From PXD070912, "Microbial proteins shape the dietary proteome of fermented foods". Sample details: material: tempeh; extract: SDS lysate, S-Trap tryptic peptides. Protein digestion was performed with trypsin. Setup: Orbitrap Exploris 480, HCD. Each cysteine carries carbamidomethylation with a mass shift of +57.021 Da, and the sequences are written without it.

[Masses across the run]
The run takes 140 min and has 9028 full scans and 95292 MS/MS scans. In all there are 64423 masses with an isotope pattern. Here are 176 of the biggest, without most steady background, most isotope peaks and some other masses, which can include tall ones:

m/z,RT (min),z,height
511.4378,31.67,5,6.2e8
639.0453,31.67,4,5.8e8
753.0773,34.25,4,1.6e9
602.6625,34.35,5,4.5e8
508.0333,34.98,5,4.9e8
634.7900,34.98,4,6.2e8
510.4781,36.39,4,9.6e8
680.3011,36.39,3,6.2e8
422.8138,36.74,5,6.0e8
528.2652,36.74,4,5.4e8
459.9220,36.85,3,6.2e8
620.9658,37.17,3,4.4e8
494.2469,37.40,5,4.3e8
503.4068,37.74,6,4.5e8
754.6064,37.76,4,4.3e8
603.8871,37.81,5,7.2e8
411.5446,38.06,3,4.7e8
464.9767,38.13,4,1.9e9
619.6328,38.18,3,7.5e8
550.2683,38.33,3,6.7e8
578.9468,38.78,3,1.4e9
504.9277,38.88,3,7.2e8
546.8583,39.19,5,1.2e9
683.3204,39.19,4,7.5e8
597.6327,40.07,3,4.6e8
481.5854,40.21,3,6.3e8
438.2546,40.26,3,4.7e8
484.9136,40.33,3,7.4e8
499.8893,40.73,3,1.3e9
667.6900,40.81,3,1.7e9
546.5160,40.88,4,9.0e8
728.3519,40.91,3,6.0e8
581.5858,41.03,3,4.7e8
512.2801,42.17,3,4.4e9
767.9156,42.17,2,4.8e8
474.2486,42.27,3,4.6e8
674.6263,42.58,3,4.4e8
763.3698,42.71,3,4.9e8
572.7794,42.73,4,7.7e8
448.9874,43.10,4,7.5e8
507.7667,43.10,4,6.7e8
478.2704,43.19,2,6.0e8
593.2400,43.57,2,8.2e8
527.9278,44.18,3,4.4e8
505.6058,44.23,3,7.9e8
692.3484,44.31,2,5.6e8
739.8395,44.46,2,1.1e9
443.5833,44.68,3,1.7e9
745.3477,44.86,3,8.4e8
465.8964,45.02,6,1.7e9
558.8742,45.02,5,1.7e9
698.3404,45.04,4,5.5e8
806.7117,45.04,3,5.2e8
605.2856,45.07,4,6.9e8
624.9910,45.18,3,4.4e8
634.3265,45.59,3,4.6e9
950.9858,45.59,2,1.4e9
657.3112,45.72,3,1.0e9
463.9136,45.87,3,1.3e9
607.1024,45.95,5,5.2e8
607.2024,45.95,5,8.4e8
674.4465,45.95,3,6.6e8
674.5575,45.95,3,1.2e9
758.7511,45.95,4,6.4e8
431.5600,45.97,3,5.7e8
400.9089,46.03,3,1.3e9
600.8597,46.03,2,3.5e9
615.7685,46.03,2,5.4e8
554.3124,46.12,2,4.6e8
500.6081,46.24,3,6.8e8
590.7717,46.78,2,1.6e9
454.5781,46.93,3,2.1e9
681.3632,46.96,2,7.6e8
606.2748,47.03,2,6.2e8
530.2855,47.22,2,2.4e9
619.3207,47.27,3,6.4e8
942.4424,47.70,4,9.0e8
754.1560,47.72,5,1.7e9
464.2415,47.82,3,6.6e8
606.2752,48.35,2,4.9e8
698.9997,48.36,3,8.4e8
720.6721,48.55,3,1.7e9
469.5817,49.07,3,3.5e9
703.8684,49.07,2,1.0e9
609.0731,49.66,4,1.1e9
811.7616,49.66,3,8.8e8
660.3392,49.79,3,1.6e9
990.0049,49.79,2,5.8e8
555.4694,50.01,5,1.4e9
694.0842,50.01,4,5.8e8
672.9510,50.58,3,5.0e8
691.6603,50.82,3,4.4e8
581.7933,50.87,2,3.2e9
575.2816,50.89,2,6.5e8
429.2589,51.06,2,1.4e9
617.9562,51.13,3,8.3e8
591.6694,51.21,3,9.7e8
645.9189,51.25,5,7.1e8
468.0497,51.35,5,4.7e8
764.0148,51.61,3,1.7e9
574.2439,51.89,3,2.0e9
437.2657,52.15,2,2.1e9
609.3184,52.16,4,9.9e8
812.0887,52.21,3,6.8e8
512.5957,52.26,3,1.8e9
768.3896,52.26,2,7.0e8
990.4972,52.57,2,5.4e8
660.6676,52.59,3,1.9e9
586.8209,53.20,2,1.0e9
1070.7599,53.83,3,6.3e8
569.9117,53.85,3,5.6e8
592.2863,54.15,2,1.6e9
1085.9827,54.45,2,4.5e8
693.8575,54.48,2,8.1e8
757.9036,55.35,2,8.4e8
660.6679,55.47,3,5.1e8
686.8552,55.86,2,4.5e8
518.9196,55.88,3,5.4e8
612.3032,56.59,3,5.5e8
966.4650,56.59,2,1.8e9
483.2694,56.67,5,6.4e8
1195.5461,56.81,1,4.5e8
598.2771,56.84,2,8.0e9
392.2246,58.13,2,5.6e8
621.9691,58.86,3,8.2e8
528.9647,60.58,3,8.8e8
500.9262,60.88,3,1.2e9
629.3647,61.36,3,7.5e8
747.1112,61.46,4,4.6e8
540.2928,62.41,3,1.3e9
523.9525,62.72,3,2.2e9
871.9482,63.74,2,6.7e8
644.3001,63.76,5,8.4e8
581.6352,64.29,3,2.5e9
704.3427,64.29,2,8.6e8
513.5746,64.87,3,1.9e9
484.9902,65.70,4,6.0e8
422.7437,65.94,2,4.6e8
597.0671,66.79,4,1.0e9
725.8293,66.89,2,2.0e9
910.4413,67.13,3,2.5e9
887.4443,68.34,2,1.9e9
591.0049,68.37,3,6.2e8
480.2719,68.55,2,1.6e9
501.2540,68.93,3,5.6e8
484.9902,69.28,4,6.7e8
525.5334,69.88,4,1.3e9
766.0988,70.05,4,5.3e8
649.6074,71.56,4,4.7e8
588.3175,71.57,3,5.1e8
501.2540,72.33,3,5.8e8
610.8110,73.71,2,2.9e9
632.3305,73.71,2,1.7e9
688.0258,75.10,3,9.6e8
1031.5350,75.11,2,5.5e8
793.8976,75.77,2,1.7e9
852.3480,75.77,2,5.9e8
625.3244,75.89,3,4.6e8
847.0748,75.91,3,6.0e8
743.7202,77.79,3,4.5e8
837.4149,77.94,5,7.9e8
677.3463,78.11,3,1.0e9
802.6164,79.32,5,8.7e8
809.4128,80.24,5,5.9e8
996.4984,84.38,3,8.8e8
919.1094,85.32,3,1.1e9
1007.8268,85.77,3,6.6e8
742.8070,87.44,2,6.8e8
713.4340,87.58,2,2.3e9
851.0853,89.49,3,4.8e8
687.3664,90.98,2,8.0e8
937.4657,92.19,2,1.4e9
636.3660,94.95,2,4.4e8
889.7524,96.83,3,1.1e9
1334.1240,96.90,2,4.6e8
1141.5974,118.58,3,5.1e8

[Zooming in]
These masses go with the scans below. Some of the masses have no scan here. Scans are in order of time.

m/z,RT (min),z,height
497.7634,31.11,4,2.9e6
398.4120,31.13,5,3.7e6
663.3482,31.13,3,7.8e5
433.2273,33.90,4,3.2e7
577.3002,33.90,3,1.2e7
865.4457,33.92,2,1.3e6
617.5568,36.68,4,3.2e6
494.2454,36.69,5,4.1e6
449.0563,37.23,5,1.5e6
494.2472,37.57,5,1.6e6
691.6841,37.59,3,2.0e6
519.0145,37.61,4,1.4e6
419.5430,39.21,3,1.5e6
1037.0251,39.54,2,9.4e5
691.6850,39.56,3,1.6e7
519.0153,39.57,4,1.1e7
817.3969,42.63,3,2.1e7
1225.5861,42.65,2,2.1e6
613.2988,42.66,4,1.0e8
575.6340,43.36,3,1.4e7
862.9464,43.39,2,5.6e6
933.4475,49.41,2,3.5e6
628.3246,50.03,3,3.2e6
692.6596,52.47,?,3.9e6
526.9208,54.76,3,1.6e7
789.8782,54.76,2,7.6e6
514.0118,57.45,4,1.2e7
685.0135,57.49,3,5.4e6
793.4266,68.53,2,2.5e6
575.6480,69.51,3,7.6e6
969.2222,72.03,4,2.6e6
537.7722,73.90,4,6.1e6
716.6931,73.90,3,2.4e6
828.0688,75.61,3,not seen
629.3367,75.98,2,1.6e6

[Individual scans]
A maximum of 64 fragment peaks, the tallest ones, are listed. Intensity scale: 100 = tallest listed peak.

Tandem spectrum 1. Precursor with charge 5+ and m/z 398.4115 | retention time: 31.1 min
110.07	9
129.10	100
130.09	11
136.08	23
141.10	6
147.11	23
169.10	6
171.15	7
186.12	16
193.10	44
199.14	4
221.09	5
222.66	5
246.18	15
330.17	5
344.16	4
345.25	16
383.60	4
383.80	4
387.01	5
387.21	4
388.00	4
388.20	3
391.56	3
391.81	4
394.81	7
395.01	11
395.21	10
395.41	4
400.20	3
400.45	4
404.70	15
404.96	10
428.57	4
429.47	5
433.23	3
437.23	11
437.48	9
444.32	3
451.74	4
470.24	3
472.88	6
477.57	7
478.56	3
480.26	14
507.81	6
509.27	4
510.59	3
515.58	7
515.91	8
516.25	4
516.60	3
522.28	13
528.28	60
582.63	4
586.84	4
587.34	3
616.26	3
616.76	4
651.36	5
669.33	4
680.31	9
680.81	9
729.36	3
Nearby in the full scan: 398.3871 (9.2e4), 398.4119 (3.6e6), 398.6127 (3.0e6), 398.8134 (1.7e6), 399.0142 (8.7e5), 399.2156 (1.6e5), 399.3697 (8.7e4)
Ranking:
* GKGYGSHESAGGRGDKVVVK [0.99]
Annotation: y1-H2O = 129.10; y16^3 = 528.28; internal GY-CO = 193.10; immonium Y = 136.08; y1 = 147.11; y3 = 345.25; b2 = 186.12; y2 = 246.18; y14^3 = 480.26; precursor-NH3^5 = 395.01; y1-NH3 = 130.09; precursor-NH3^5 13C = 395.21; immonium H = 110.07; b16^3 13C = 515.91; precursor-H2O^5 = 394.81; internal VV-CO = 171.15; b16^3 = 515.58; y10^2 = 507.81; b2-NH3 = 169.10; b15^3 = 472.88; y19^5 = 387.01; internal GY = 221.09; y4^2 = 222.66; y13^2 = 651.36; y12^2 = 586.84; b7^2 = 344.16; internal VV = 199.14; y19^5 13C = 387.21; y15^3 = 509.27; precursor-NH3^5 13C2 = 395.41; y17^3 = 582.63; y12^3 = 391.56; y4 = 444.32; b4-H2O = 388.20

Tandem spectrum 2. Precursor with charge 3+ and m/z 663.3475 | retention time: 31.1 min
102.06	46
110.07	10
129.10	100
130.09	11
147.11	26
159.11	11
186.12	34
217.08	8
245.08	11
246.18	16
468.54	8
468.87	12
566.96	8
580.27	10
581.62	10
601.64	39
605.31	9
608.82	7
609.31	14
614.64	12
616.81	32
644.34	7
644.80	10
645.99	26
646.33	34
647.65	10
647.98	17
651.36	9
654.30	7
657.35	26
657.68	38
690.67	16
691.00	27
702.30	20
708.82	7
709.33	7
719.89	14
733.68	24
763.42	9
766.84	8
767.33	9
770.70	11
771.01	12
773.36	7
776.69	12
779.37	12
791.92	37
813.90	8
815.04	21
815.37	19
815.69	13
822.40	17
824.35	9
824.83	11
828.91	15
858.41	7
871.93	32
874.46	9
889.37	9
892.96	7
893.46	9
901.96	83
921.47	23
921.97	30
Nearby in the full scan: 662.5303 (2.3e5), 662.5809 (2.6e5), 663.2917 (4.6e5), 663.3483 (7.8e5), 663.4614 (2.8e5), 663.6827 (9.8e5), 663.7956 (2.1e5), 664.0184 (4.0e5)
Same neutral mass as scan 1, in a different charge state and at about the same time. Shared peaks include scan 1's b2, y1, y2 and y13^2.
Ranking:
* GKGYGSHESAGGRGDKVVVK [0.90]
Annotation: y1-H2O = 129.10; y18^2 = 901.96; immonium E = 102.06; y18^3 = 601.64; precursor-NH3^3 = 657.68; y16^2 = 791.92; b2 = 186.12; b18^2 = 871.93; b19^2 13C = 921.97; precursor-H2O^3 = 657.35; y1 = 147.11; b19^2 = 921.47; b17^2 = 822.40; y2 = 246.18; y14^2 = 719.89; y1-NH3 = 130.09; immonium H = 110.07; y15^2 = 763.42; y13^2 = 651.36; y18-H2O^2 13C = 893.46; y19^3 = 644.34; b15^2 13C = 709.33; y18-H2O^2 = 892.96; b15^2 = 708.82

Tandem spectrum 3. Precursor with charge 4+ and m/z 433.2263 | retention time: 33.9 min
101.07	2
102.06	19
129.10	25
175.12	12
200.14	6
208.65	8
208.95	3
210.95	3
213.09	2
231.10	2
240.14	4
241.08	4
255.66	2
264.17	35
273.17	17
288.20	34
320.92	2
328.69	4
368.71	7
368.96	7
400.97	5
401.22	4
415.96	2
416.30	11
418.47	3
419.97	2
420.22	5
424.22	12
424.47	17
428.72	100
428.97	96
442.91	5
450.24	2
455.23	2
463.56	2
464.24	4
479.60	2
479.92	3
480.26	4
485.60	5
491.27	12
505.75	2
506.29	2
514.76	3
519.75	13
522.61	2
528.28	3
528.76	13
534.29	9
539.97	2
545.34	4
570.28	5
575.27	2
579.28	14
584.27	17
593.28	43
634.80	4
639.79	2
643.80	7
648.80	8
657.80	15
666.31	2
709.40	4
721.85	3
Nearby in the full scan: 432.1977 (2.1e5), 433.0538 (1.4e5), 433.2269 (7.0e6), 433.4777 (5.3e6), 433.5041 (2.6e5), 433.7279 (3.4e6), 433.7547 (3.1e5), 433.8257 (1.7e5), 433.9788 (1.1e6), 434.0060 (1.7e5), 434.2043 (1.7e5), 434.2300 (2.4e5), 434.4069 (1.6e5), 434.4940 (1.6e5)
Ranking:
* EEQRVREEEEKLR [0.99]
Annotation: precursor-H2O^4 = 428.72; precursor-NH3^4 = 428.97; b9^2 = 593.28; y4-H2O^2 = 264.17; y2 = 288.20; a1 = 102.06; y4^2 = 273.17; b9-H2O^2 = 584.27; b10^2 = 657.80; b8^2 = 528.76; b8-H2O^2 = 519.75; y1 = 175.12; y11^3 = 491.27; y3 = 416.30; y12^3 = 534.29; y3^2 = 208.65; b10-H2O^2 = 648.80; y11^4 = 368.71; y11^4 13C = 368.96; y3-NH3^2 = 200.14; y12^4 = 400.97; y5-H2O^2 = 328.69; y12^4 13C = 401.22; y4 = 545.34; b2-H2O = 241.08; b7^2 = 464.24; b11^2 = 721.85; a2 = 231.10; immonium Q = 101.07; b7-H2O^2 = 455.23

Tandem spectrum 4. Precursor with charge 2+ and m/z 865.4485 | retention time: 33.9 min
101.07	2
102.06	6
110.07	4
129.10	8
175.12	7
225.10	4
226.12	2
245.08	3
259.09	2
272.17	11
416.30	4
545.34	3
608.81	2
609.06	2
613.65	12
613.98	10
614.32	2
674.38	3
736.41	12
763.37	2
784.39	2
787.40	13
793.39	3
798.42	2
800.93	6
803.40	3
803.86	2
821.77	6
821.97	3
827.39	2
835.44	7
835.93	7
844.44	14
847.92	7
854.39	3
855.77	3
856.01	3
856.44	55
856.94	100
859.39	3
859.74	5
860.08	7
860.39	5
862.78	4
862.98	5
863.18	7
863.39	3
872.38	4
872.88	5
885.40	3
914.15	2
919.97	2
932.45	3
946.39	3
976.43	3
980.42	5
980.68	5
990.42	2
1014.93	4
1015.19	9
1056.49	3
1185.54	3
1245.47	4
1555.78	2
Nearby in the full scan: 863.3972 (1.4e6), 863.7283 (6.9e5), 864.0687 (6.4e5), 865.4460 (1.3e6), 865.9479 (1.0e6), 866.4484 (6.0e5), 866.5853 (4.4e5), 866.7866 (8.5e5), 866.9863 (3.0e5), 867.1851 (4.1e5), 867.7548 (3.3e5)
Same neutral mass as scan 3, at another charge and at about the same time. Recurring here: that scan's y1, y3 and y4.
Ranking:
* EEQRVREEEEKLR [0.99]
Annotation: precursor-NH3^2 = 856.94; precursor-H2O^2 = 856.44; y11^2 = 736.41; y1 = 175.12; a1 = 102.06; y12^2 = 800.93; y3 = 416.30; b9 = 1185.54; y4 = 545.34; y5 = 674.38; b8 = 1056.49; b2 = 259.09; b6 = 798.42; immonium Q = 101.07; b12 = 1555.78

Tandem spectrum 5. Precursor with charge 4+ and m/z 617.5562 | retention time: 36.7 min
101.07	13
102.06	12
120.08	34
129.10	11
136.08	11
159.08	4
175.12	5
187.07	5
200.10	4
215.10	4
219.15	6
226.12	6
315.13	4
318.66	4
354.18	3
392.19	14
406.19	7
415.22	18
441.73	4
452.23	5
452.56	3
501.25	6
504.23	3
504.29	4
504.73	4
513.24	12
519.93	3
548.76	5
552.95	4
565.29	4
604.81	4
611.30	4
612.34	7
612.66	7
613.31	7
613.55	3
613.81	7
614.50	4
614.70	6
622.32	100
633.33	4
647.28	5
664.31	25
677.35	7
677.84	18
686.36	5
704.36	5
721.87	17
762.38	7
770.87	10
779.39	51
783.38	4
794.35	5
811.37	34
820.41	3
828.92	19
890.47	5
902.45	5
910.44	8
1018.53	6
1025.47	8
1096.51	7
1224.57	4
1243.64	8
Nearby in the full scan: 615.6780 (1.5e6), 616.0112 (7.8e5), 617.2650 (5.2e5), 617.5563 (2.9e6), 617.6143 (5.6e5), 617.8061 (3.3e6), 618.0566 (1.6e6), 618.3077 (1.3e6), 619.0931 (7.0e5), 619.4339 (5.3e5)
Ranking:
* QRESYFVDAQPQQKEEGSKGR [0.99]
Annotation: y11^2 = 622.32; y14^2 = 779.39; immonium F = 120.08; b6 = 811.37; b5 = 664.31; y15^2 = 828.92; y12-NH3^2 = 677.84; y11^3 = 415.22; y13^2 = 721.87; a1 = 101.07; immonium E = 102.06; b8^2 = 513.24; immonium Y = 136.08; y14-NH3^2 = 770.87; b7 = 910.44; y11 = 1243.64; b8 = 1025.47; y11-NH3^2 = 613.81; y7 = 762.38; b9 = 1096.51; y12-H2O^2 = 677.35; b6^2 = 406.19; y9 = 1018.53; internal QP = 226.12; b4 = 501.25; internal DA = 187.07; y16^2 = 902.45; b6-NH3 = 794.35; y1 = 175.12; y12^2 = 686.36; b9^2 = 548.76; y8 = 890.47; b5-NH3 = 647.28; y6 = 633.33; y5 = 504.29; b10 = 1224.57; internal VD = 215.10; a6 = 783.38; internal AQ = 200.10; y15^3 = 552.95; y10-NH3^2 = 565.29; internal DAQ = 315.13; internal DA-CO = 159.08; y14^3 = 519.93; internal QPQ = 354.18; y15-NH3^2 = 820.41

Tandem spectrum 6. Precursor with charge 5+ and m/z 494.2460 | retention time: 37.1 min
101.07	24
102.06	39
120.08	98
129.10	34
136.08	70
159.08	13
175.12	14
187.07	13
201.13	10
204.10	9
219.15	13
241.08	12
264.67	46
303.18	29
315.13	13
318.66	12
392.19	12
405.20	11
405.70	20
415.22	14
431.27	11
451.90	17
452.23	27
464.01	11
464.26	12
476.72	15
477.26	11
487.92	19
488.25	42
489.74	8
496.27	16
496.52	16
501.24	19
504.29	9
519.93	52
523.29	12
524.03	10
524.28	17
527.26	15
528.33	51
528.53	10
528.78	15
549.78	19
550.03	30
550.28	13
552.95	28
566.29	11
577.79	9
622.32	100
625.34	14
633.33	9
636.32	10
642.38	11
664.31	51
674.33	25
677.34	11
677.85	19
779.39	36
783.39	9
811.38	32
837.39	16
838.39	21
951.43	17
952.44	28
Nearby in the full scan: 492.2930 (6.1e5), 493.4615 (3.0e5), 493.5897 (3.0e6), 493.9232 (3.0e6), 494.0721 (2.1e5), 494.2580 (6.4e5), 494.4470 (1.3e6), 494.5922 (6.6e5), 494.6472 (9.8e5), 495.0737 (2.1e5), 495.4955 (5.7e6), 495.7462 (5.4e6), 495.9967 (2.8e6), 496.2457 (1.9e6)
Same neutral mass as scan 5, in a different charge state and at about the same time. The peaks in common include that scan's y1, y5, y6, y11^2, y11^3, y14^2, y14^3 and y15^3.
Ranking:
* QRESYFVDAQPQQKEEGSKGR [0.90]
Annotation: y11^2 = 622.32; immonium F = 120.08; immonium Y = 136.08; y14^3 = 519.93; b5 = 664.31; immonium E = 102.06; y14^2 = 779.39; b6 = 811.38; y15^3 = 552.95; a1 = 101.07; b4 = 501.24; y12-NH3^2 = 677.85; y11^3 = 415.22; y1 = 175.12; internal DA-CO = 159.08; internal DAQ = 315.13; internal DA = 187.07; y12-H2O^2 = 677.34; y6 = 633.33; y5 = 504.29

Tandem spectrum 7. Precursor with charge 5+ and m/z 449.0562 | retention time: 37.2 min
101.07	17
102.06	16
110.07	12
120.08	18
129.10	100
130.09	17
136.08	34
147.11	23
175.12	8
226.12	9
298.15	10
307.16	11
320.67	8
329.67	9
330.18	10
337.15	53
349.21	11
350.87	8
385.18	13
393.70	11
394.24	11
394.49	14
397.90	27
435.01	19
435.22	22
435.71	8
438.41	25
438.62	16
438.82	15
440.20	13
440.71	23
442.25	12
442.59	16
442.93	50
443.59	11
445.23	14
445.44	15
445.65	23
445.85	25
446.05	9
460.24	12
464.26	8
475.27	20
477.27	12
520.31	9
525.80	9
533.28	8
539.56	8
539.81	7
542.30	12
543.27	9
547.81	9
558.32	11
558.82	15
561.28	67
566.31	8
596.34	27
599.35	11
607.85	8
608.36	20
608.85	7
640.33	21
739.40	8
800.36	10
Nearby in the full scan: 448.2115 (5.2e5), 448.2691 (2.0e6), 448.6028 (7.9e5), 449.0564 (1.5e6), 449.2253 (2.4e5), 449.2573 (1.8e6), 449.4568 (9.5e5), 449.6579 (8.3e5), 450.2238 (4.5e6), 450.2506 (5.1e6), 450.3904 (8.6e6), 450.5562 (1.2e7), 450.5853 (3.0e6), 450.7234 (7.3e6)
Ranking:
* SNQHRVVKTPGGKLVYQTTK [0.90]
Annotation: y1-H2O = 129.10; immonium Y = 136.08; y11^3 = 397.90; y11^2 = 596.34; precursor-NH3^5 13C = 445.85; precursor-NH3^5 = 445.65; y1 = 147.11; y5 = 640.33; b8^2 = 475.27; y1-NH3 = 130.09; immonium Q = 101.07; y4-NH3 = 460.24; immonium H = 110.07; y4 = 477.27; y3 = 349.21; b9^2 = 525.80; y10^2 = 547.81; precursor-NH3^5 13C2 = 446.05; y5^2 = 320.67; b9^3 = 350.87; y6 = 739.40

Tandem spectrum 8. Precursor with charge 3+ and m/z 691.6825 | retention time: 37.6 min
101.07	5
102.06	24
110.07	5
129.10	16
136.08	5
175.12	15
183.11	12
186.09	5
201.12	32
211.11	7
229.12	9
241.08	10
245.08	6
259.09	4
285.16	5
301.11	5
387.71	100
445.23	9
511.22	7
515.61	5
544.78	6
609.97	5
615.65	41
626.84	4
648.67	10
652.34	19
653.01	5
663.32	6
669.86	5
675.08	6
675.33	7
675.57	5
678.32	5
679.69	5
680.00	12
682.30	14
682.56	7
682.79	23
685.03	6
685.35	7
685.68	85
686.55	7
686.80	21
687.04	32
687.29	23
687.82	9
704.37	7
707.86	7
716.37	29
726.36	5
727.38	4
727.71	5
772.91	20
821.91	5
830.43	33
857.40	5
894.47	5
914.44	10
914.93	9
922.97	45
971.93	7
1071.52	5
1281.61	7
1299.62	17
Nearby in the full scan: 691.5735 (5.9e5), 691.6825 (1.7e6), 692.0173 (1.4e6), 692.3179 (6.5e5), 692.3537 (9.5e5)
Ranking:
* EVGQDIQSKAQDTREAAAR [0.99]
Annotation: y7^2 = 387.71; precursor-H2O^3 = 685.68; y17^2 = 922.97; y17^3 = 615.65; y15^2 = 830.43; a2 = 201.12; y13^2 = 716.37; a1 = 102.06; y14^2 = 772.91; y12^2 = 652.34; b12 = 1299.62; y1 = 175.12; b17^2 = 914.44; y18^3 = 648.67; b2 = 229.12; y8^2 = 445.23; y13-NH3^2 = 707.86; b12-H2O = 1281.61; b5-H2O = 511.22; b2-H2O = 211.11; y10^2 = 544.78; internal GQ = 186.09; internal GQD = 301.11; y10-NH3 = 1071.52; y15-NH3^2 = 821.91; immonium Q = 101.07; internal VGQ = 285.16; b8 = 857.40

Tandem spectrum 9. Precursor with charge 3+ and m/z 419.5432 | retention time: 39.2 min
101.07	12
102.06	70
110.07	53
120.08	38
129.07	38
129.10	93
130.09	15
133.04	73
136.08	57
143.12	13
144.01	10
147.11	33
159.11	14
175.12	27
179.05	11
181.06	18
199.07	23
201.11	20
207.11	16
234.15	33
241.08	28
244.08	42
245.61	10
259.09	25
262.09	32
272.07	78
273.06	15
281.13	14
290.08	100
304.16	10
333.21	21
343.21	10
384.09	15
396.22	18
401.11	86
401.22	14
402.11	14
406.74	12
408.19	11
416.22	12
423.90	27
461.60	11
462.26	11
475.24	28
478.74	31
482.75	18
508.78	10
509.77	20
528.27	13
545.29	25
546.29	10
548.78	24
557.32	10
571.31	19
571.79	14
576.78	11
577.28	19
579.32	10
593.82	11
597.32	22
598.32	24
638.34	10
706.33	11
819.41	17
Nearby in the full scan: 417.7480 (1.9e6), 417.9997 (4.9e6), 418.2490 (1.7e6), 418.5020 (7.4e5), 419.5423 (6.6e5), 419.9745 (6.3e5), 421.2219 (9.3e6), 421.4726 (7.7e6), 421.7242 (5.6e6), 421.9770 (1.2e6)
Ranking:
* NSVHLEDEVSK [0.99]
Annotation: y1-H2O = 129.10; immonium E = 102.06; immonium H = 110.07; y2 = 234.15; y1 = 147.11; y8^2 = 478.74; y3 = 333.21; y5 = 577.28; y7 = 819.41; y1-NH3 = 130.09; y10^2 = 571.79; y9^2 = 528.27; y4 = 462.26; y6 = 706.33

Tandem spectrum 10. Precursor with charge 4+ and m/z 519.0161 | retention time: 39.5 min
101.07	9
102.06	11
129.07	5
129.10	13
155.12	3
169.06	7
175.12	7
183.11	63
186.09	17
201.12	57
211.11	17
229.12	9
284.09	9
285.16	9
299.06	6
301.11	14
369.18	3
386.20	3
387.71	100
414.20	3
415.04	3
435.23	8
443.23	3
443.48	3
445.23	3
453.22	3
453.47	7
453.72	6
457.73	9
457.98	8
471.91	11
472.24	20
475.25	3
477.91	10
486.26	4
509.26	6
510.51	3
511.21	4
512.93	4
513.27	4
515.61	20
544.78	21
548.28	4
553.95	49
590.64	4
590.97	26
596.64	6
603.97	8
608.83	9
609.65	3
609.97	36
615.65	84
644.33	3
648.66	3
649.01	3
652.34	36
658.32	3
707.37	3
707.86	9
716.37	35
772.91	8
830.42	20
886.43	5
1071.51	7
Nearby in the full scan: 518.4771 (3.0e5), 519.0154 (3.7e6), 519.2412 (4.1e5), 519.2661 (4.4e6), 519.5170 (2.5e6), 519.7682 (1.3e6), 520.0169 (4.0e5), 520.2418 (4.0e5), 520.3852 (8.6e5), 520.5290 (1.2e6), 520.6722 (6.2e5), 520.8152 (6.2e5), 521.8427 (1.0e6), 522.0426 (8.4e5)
Same neutral mass as scan 8, at another charge, but 2 min later. Shared peaks include scan 8's y8^2, y10^2, y12^2, y13^2, y14^2, y15^2, y17^3 and y18^3.
Ranking:
* EVGQDIQSKAQDTREAAAR [0.99]
Annotation: y7^2 = 387.71; y17^3 = 615.65; a2 = 201.12; y15^3 = 553.95; b17^3 = 609.97; y12^2 = 652.34; y13^2 = 716.37; y10^2 = 544.78; y15^2 = 830.42; y14^3 = 515.61; b2-H2O = 211.11; internal GQ = 186.09; internal GQD = 301.11; a1 = 102.06; y13^3 = 477.91; y13-NH3^2 = 707.86; b2 = 229.12; y11^2 = 608.83; immonium Q = 101.07; internal VGQ = 285.16; y14^2 = 772.91; y12^3 = 435.23; y10-NH3 = 1071.51; y1 = 175.12; y9^2 = 509.26; y16^3 = 596.64; b5-H2O = 511.21; y18^3 = 648.66; y13-H2O^2 = 707.37; y8^2 = 445.23; b4 = 414.20; a4 = 386.20

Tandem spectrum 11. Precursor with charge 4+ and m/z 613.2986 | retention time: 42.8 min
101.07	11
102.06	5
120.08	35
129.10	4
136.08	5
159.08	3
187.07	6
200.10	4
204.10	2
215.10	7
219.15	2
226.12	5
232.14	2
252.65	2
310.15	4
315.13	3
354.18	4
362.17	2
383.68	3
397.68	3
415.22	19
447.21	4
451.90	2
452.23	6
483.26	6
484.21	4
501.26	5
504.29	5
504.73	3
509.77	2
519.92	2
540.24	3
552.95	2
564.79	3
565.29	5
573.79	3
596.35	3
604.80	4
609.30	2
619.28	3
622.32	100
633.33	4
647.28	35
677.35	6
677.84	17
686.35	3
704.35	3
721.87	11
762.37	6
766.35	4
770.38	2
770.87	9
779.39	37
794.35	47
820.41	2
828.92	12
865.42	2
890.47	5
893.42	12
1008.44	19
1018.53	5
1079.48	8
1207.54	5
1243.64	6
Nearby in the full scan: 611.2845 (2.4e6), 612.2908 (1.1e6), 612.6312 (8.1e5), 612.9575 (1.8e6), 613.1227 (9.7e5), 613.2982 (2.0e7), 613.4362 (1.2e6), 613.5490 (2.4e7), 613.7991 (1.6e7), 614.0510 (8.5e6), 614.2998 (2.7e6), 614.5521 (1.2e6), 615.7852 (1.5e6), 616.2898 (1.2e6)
Compared with scan 6, the neutral mass is about 17.03 Da lighter. The peaks in common include that scan's y5, y6, y11^2, y11^3, y14^2, y14^3 and y15^3. Shifted by that mass: that scan's b4 to 484.21, b5 to 647.28, b6 to 794.35.
Ranking:
* [Gln->pyro-Glu]-QRESYFVDAQPQQKEEGSKGR [0.99]
Annotation: y11^2 = 622.32; b6 = 794.35; y14^2 = 779.39; b5 = 647.28; immonium F = 120.08; b8 = 1008.44; y11^3 = 415.22; y12-NH3^2 = 677.84; y15^2 = 828.92; b7 = 893.42; y13^2 = 721.87; immonium Q = 101.07; y14-NH3^2 = 770.87; b9 = 1079.48; internal VD = 215.10; y7 = 762.37; y11 = 1243.64; internal DA = 187.07; y12-H2O^2 = 677.35; internal QP = 226.12; immonium E = 102.06; y10-NH3^2 = 565.29; b10 = 1207.54; y9 = 1018.53; y5 = 504.29; y8 = 890.47; immonium Y = 136.08; b7^2 = 447.21; y6 = 633.33; b4 = 484.21; internal AQ = 200.10; a6 = 766.35; internal QPQ = 354.18; b6^2 = 397.68; y10^2 = 573.79; y10-H2O^2 = 564.79; internal DA-CO = 159.08; b8^2 = 504.73; b9^2 = 540.24; a5 = 619.28; y12^2 = 686.35; internal DAQ = 315.13; y14^3 = 519.92; internal FVD = 362.17; y14-H2O^2 = 770.38; y15-NH3^2 = 820.41; a7 = 865.42; y15^3 = 552.95; y5^2 = 252.65; y2 = 232.14; y9^2 = 509.77

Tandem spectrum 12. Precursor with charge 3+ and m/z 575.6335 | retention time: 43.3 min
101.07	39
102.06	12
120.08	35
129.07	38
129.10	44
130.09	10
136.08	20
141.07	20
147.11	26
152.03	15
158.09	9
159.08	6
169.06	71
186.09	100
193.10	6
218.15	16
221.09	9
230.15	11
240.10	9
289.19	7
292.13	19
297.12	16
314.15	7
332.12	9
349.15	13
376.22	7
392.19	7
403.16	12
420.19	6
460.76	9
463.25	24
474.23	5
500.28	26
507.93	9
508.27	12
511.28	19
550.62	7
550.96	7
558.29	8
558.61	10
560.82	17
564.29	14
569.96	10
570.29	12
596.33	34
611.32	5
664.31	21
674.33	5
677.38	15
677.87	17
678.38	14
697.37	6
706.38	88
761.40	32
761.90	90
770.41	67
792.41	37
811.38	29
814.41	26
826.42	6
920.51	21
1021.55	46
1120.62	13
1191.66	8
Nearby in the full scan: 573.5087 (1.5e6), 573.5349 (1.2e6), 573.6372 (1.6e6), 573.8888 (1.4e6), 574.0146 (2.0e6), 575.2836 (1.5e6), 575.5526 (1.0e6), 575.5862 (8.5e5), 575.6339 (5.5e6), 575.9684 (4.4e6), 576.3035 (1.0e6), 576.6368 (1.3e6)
Ranking:
* GQQGYAVTKDTISSAAK [0.99]
Annotation: b2 = 186.09; y15-NH3^2 = 761.90; y14^2 = 706.38; b2-NH3 = 169.06; y15^2 = 770.41; y10 = 1021.55; y1-H2O = 129.10; immonium Q = 101.07; y8 = 792.41; y12^2 = 596.33; y15-H2O^2 = 761.40; y1 = 147.11; y5 = 463.25; y9 = 920.51; internal SA-H2O = 141.07; immonium Y = 136.08; internal GYA = 292.13; y10^2 = 511.28; y13^2 = 677.87; y11^2 = 560.82; y2 = 218.15; b3-NH3 = 297.12; y7 = 677.38; internal QGY = 349.15; y11 = 1120.62; precursor-NH3^3 13C = 570.29; internal TK = 230.15; precursor-NH3^3 = 569.96; y1-NH3 = 130.09; a2 = 158.09; y9^2 = 460.76; internal GY = 221.09; y12 = 1191.66; b3 = 314.15; y4 = 376.22; y3 = 289.19; internal GY-CO = 193.10; internal SA = 159.08; internal QGYA = 420.19; y14-H2O^2 = 697.37
Looks chimeric with: QRESYFVDAQPQQK, 3+, precursor 575.28. Ions: y4 = 500.28; b5 = 664.31; b6 = 811.38; y7 = 814.41

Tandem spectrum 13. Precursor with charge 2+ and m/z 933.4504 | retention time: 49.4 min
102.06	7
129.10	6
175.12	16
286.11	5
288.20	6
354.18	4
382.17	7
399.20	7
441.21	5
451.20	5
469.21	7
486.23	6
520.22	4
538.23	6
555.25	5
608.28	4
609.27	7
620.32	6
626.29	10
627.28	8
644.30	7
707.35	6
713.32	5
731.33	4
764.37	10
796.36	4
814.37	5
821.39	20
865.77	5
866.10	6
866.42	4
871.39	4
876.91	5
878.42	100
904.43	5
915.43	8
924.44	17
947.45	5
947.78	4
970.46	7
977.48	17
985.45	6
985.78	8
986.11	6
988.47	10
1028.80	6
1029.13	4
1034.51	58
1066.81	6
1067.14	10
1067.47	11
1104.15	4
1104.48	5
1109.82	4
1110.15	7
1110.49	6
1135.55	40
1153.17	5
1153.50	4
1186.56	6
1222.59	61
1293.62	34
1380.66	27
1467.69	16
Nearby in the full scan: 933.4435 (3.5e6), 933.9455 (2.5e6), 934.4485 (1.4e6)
Ranking:
* LGGGNSSASTGVGGGSSNMLR [0.90]
Annotation: y9 = 878.42; y13 = 1222.59; y11 = 1034.51; y12 = 1135.55; y14 = 1293.62; y15 = 1380.66; y8 = 821.39; y10 = 977.48; precursor-H2O^2 = 924.44; y16 = 1467.69; y1 = 175.12; b8-H2O = 626.29; b12 = 988.47; y7 = 764.37; b8-NH3 = 627.28; b5-NH3 = 382.17; b5 = 399.20; b8 = 644.30; b6-NH3 = 469.21; b12-H2O = 970.46; b6 = 486.23; y6 = 707.35; y5 = 620.32; y2 = 288.20; b10-H2O = 814.37; y20^2 = 876.91; internal GGGN = 286.11; b7-H2O = 555.25; b9-H2O = 713.32; b9 = 731.33; b11-H2O = 871.39

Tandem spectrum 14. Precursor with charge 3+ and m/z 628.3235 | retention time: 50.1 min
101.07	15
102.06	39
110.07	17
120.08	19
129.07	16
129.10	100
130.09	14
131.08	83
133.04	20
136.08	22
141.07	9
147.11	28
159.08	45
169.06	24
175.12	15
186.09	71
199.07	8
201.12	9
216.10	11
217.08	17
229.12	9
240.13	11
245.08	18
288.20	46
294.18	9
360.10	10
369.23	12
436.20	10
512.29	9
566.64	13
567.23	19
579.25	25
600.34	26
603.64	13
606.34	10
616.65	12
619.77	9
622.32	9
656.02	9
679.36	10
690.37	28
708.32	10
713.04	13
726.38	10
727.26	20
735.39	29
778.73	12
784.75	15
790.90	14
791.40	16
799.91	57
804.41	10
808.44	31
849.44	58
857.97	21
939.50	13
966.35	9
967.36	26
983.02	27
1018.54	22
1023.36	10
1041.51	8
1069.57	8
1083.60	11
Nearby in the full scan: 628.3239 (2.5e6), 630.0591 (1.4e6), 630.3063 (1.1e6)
Ranking:
* GQVEEEKGGIKTDAFFK [0.99]
Annotation: y1-H2O = 129.10; b2 = 186.09; y15^2 = 849.44; y14^2 = 799.91; immonium E = 102.06; y13^2 = 735.39; y1 = 147.11; b2-NH3 = 169.06; immonium F = 120.08; y14-H2O^2 13C = 791.40; immonium Q = 101.07; y14-H2O^2 = 790.90; y1-NH3 = 130.09; y13-H2O^2 = 726.38; y11^2 = 606.34; y4 = 512.29; precursor-H2O^3 = 622.32; y2 = 294.18

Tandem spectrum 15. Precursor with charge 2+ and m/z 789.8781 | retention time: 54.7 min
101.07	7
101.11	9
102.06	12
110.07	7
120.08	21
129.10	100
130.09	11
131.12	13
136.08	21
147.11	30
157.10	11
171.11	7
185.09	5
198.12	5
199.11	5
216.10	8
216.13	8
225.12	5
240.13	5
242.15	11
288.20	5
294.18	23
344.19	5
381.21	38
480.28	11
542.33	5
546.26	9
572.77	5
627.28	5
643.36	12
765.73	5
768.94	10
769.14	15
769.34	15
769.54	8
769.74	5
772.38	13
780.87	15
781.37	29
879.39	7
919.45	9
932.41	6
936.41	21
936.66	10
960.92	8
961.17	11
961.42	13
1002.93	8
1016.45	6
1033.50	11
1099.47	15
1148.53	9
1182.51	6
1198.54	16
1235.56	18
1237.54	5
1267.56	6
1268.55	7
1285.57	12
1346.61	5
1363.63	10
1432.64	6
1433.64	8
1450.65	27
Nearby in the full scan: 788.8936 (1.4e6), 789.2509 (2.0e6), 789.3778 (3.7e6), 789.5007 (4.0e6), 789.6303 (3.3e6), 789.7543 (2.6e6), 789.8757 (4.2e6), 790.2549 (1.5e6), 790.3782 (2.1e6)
Ranking:
* KSQSDNFEYVSFK [0.99]
Annotation: y1-H2O = 129.10; y3 = 381.21; y1 = 147.11; precursor-NH3^2 = 781.37; y12 = 1450.65; y2 = 294.18; b8 = 936.41; immonium F = 120.08; immonium Y = 136.08; y10 = 1235.56; b10 = 1198.54; b9 = 1099.47; precursor-H2O^2 = 780.87; b11 = 1285.57; immonium E = 102.06; y4 = 480.28; y1-NH3 = 130.09; y8 = 1033.50; y11 = 1363.63; b5 = 546.26; y9 = 1148.53; a1 = 101.11; y12-NH3 = 1433.64; b2 = 216.13; internal SQ = 216.10; b11-NH3 = 1268.55; immonium Q = 101.07; b11-H2O = 1267.56; b12 = 1432.64; b2-NH3 = 199.11; b2-H2O = 198.12; b3 = 344.19

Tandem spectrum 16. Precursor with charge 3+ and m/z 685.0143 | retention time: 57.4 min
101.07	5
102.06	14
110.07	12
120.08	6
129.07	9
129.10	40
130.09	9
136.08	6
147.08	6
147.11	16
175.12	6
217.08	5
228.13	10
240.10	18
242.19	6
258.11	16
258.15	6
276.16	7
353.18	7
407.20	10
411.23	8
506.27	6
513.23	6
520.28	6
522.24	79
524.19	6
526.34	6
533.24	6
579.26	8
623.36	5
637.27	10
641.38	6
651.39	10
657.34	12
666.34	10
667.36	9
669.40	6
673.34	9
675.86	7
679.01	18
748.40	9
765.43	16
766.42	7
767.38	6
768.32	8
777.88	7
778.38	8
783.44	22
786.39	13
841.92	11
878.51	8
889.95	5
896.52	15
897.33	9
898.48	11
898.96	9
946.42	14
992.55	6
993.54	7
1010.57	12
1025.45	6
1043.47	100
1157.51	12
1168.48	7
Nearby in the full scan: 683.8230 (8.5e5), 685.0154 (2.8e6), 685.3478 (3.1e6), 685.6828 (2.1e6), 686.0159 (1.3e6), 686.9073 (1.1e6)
Ranking:
* EQLKGINLNPCEHIMEK [0.99]
Annotation: y8 = 1043.47; y8^2 = 522.24; y1-H2O = 129.10; b7 = 783.44; b2-H2O = 240.10; precursor-H2O^3 = 679.01; y1 = 147.11; b7-H2O = 765.43; b2 = 258.11; b8 = 896.52; a1 = 102.06; y7 = 946.42; y6 = 786.39; y5 = 657.34; b9 = 1010.57; y9 = 1157.51; immonium H = 110.07; y14^2 = 841.92; y3 = 407.20; internal IN = 228.13; internal PCEHI = 637.27; b6-H2O = 651.39; y1-NH3 = 130.09; y13^2 13C = 778.38; b8-H2O = 878.51; y9^2 = 579.26; internal PCEHIM = 768.32; y2 = 276.16; y13^2 = 777.88; b9-NH3 = 993.54; b3-H2O = 353.18; b7-NH3 = 766.42; y2-H2O = 258.15; y8-H2O = 1025.45; internal LK = 242.19; b9-H2O = 992.55; b13^2 = 767.38; b6 = 669.40; y8-H2O^2 = 513.23; y4 = 520.28; internal PCEH = 524.19; immonium Q = 101.07; y15-NH3^2 = 889.95

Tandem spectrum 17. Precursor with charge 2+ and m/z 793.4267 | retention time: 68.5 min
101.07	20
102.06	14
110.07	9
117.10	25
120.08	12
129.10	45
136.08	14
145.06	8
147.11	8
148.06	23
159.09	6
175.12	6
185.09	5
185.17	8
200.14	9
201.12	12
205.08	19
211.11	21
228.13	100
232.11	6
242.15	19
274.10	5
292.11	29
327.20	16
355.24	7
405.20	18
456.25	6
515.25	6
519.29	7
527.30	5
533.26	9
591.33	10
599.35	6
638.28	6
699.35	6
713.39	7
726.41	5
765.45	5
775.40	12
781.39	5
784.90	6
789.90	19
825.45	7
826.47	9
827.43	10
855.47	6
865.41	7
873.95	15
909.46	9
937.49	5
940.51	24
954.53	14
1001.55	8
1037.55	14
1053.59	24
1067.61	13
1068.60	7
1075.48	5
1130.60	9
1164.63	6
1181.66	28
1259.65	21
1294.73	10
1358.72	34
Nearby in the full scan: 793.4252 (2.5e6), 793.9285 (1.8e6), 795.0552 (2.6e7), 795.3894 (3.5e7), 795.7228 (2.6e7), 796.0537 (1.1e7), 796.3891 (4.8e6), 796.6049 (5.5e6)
Ranking:
* VQVEENKILQISGE [0.99]
Annotation: b2 = 228.13; y12 = 1358.72; y3 = 292.11; b10 = 1181.66; b8 = 940.51; b9 = 1053.59; y1 = 148.06; y11 = 1259.65; b2-NH3 = 211.11; immonium Q = 101.07; internal LQ = 242.15; y2 = 205.08; y4 = 405.20; b3 = 327.20; immonium E = 102.06; internal IS = 201.12; b10^2 = 591.33; b11 = 1294.73; b7 = 827.43; a2 = 200.14; y5 = 533.26; y10 = 1130.60; y9 = 1001.55; internal SG = 145.06; internal ILQ = 355.24; y5-H2O = 515.25; b10-NH3 = 1164.63; b4 = 456.25; b9^2 = 527.30; y3-H2O = 274.10

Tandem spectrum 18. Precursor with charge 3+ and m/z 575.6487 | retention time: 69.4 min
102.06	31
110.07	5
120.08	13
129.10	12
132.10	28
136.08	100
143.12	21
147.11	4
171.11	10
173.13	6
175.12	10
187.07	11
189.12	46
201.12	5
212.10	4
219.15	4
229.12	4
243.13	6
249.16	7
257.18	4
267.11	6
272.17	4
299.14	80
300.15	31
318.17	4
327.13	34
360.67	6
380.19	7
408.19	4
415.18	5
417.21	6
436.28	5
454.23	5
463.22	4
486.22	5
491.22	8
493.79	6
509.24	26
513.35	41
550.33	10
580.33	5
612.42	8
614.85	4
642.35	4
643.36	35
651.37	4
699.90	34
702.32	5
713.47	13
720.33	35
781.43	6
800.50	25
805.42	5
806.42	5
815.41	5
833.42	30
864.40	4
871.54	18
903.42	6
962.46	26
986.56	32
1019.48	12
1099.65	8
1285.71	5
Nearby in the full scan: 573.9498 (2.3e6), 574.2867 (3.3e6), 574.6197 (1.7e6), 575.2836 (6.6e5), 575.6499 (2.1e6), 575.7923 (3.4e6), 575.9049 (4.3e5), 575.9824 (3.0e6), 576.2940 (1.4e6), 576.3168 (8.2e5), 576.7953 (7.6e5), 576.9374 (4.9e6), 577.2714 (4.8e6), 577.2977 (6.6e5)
Ranking:
* YYIGEIDASTVPLKR [0.99]
Annotation: immonium Y = 136.08; a2 = 299.14; y4 = 513.35; y12^2 = 643.36; y13^2 = 699.90; b2 = 327.13; y9 = 986.56; immonium E = 102.06; internal IGE = 300.15; y7 = 800.50; internal IG-CO = 143.12; y8 = 871.54; y6 = 713.47; internal GE = 187.07; internal IG = 171.11; y10^2 = 550.33; y1 = 175.12; y5 = 612.42; y10 = 1099.65; internal TV-CO = 173.13; y9^2 = 493.79; internal EI = 243.13; y14^2 = 781.43; y12 = 1285.71; internal TV = 201.12; y8^2 = 436.28; internal GEID = 415.18; y11^2 = 614.85; internal ID = 229.12; y4^2 = 257.18; internal YIGE = 463.22

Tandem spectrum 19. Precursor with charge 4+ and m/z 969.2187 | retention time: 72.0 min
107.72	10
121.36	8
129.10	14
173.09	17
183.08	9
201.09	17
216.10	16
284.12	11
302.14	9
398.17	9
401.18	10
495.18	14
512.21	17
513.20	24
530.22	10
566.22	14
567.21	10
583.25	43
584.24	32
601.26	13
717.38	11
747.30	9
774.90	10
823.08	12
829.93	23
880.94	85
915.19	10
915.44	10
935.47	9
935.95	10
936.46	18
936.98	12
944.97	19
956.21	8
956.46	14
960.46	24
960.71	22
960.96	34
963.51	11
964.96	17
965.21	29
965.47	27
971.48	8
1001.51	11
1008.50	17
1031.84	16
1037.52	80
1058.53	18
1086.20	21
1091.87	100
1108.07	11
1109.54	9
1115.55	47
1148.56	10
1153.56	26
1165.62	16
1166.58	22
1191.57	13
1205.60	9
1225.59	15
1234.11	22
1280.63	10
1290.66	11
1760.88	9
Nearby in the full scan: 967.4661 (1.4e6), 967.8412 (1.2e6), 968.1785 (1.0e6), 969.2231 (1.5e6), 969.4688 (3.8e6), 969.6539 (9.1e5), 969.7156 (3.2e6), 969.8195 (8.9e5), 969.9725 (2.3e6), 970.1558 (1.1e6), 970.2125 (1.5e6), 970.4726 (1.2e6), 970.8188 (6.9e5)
Ranking:
* EATNNAYSNTEVIHDVNIQPDDVSATGEVRDISATK [0.90]
Annotation: y30^3 = 1091.87; y17^2 = 880.94; y29^3 = 1037.52; y31^3 = 1115.55; b6-H2O = 583.25; b6-NH3 = 584.24; precursor-NH3^4 13C = 965.21; precursor-NH3^4 13C2 = 965.47; y32^3 = 1153.56; b5-NH3 = 513.20; y23^2 = 1234.11; y18^2 = 944.97; y20^2 = 1058.53; y18-NH3^2 = 936.46; b2 = 201.09; b5-H2O = 512.21; y28^3 = 1008.50; a2 = 173.09; precursor-NH3^4 = 964.96; internal TN = 216.10; y23-NH3^2 = 1225.59; y1-H2O = 129.10; b6 = 601.26; y33^3 = 1191.57; y23^3 = 823.08; y24^2 = 1290.66; y19^2 = 1001.51; b3-H2O = 284.12; y14^2 = 717.38; y21^2 = 1108.07; y15^2 = 774.90; internal ATNN = 401.18; b5 = 530.22; b4-H2O = 398.17; b7-NH3 = 747.30; b3 = 302.14; b2-H2O = 183.08; y17 = 1760.88

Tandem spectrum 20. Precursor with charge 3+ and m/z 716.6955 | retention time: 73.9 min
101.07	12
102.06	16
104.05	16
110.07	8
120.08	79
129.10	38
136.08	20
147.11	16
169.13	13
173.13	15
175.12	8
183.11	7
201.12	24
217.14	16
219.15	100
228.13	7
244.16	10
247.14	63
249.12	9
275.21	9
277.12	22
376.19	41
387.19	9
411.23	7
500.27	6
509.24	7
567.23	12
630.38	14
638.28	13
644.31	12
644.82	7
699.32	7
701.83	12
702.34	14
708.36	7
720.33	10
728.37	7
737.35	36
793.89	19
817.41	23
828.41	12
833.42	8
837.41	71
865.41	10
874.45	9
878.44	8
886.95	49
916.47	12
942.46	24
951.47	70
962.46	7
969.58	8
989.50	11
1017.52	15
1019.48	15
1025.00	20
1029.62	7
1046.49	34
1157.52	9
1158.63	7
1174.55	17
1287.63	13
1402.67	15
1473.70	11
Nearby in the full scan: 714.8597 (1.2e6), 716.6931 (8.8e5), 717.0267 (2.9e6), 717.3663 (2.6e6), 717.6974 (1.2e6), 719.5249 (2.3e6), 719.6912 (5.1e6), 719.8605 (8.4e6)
Ranking:
* VFEVSLADLQGDEDHAFKK [0.99]
Annotation: a2 = 219.15; immonium F = 120.08; y15^2 = 837.41; y17^2 = 951.47; b2 = 247.14; y16^2 = 886.95; b3 = 376.19; y1-H2O = 129.10; y13^2 = 737.35; y9 = 1046.49; y17-H2O^2 = 942.46; internal SL = 201.12; internal FE = 277.12; y18^2 = 1025.00; y14^2 = 793.89; y10 = 1174.55; immonium E = 102.06; y1 = 147.11; internal SL-CO = 173.13; y12 = 1402.67; y5 = 630.38; y12^2 13C = 702.34; y11 = 1287.63; y12^2 = 701.83; immonium Q = 101.07; y15-H2O^2 = 828.41; y13 = 1473.70; internal SLAD = 387.19; y10-NH3 = 1157.52; y7 = 874.45; y2 = 275.21; internal FE-CO = 249.12; y16-NH3^2 = 878.44; immonium H = 110.07; y6-NH3 = 728.37; internal SL-H2O = 183.11
Looks chimeric with: EHLEPNLEGLTVDEAIQNK, 3+, precursor 717.03. Ions: b4 = 509.24; b6 = 720.33; y7 = 817.41; b7 = 833.42; y8 = 916.47; b8 = 962.46; y9 = 1017.52; b9 = 1019.48

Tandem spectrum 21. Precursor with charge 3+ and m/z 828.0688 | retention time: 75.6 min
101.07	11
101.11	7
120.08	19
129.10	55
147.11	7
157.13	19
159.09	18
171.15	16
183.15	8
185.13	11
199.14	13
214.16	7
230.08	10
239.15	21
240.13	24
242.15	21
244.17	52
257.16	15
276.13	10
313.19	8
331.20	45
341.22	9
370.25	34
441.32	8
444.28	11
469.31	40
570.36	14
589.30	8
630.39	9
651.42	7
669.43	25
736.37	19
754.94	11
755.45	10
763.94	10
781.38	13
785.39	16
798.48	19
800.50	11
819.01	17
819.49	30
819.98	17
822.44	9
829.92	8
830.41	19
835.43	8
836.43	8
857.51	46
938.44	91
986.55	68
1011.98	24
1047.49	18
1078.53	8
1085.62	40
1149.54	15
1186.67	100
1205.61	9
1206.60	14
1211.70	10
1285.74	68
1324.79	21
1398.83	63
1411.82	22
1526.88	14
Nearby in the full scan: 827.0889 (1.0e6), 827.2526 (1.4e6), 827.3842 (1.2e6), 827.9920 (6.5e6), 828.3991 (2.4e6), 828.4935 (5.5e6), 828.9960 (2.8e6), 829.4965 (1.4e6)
Ranking:
* AIGFAFPGCPETFEKPQQQSSR [0.90]
Annotation: y16^2 = 938.44; y17^2 = 1011.98; b3 = 242.15; y7 = 830.41; immonium F = 120.08; a2 = 157.13; y18^2 = 1047.49; y20^2 = 1149.54; y13^2 = 781.38; immonium Q = 101.07; b2 = 185.13; immonium K = 101.11; a3 = 214.16

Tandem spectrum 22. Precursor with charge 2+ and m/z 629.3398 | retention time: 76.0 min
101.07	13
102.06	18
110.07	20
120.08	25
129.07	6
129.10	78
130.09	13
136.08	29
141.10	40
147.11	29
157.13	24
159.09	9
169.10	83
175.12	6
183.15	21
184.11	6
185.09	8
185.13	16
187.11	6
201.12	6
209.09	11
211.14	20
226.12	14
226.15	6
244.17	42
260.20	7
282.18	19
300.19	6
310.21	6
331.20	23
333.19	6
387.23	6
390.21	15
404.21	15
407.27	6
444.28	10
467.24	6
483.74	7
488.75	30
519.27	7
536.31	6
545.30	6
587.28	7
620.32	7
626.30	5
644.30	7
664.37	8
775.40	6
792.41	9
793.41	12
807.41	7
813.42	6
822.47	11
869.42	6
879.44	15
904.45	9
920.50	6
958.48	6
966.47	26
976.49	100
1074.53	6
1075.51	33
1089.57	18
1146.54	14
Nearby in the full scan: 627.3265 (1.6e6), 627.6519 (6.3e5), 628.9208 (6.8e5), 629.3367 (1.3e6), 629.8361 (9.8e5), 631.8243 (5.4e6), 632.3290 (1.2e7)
Ranking:
* APLPSTATWWK [0.99]
Annotation: y8 = 976.49; b2 = 169.10; y1-H2O = 129.10; a2 = 141.10; y8^2 = 488.75; y1 = 147.11; b3 = 282.18; y9 = 1089.57; y7 = 879.44; y1-NH3 = 130.09; immonium W = 159.09; y6 = 792.41; y4 = 620.32; y3 = 519.27; y8-H2O = 958.48; y2 = 333.19; y9^2 = 545.30

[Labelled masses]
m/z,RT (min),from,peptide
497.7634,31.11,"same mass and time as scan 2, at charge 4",GKGYGSHESAGGRGDKVVVK
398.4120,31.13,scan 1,GKGYGSHESAGGRGDKVVVK
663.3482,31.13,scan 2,GKGYGSHESAGGRGDKVVVK
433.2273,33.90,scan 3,EEQRVREEEEKLR
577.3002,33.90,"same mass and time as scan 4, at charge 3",EEQRVREEEEKLR
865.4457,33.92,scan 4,EEQRVREEEEKLR
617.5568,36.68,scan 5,QRESYFVDAQPQQKEEGSKGR
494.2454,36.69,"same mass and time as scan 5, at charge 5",QRESYFVDAQPQQKEEGSKGR
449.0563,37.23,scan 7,SNQHRVVKTPGGKLVYQTTK
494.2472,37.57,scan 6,QRESYFVDAQPQQKEEGSKGR
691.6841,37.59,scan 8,EVGQDIQSKAQDTREAAAR
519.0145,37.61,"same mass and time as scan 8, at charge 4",EVGQDIQSKAQDTREAAAR
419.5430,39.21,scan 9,NSVHLEDEVSK
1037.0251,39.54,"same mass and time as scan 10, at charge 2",EVGQDIQSKAQDTREAAAR
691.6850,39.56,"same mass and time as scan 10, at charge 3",EVGQDIQSKAQDTREAAAR
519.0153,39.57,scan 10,EVGQDIQSKAQDTREAAAR
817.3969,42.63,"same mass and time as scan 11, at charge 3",[Gln->pyro-Glu]-QRESYFVDAQPQQKEEGSKGR
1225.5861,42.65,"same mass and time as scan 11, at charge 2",[Gln->pyro-Glu]-QRESYFVDAQPQQKEEGSKGR
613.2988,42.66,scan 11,[Gln->pyro-Glu]-QRESYFVDAQPQQKEEGSKGR
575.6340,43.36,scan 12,GQQGYAVTKDTISSAAK
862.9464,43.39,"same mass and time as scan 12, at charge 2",GQQGYAVTKDTISSAAK
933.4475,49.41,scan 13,LGGGNSSASTGVGGGSSNMLR
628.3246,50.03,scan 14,GQVEEEKGGIKTDAFFK
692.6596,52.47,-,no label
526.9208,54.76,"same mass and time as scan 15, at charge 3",KSQSDNFEYVSFK
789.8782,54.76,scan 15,KSQSDNFEYVSFK
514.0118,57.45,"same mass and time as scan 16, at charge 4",EQLKGINLNPCEHIMEK
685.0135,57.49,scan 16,EQLKGINLNPCEHIMEK
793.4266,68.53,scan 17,VQVEENKILQISGE
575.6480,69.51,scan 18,YYIGEIDASTVPLKR
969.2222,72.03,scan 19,EATNNAYSNTEVIHDVNIQPDDVSATGEVRDISATK
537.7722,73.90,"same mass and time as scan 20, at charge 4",VFEVSLADLQGDEDHAFKK
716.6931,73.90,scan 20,VFEVSLADLQGDEDHAFKK
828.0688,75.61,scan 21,AIGFAFPGCPETFEKPQQQSSR
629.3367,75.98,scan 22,APLPSTATWWK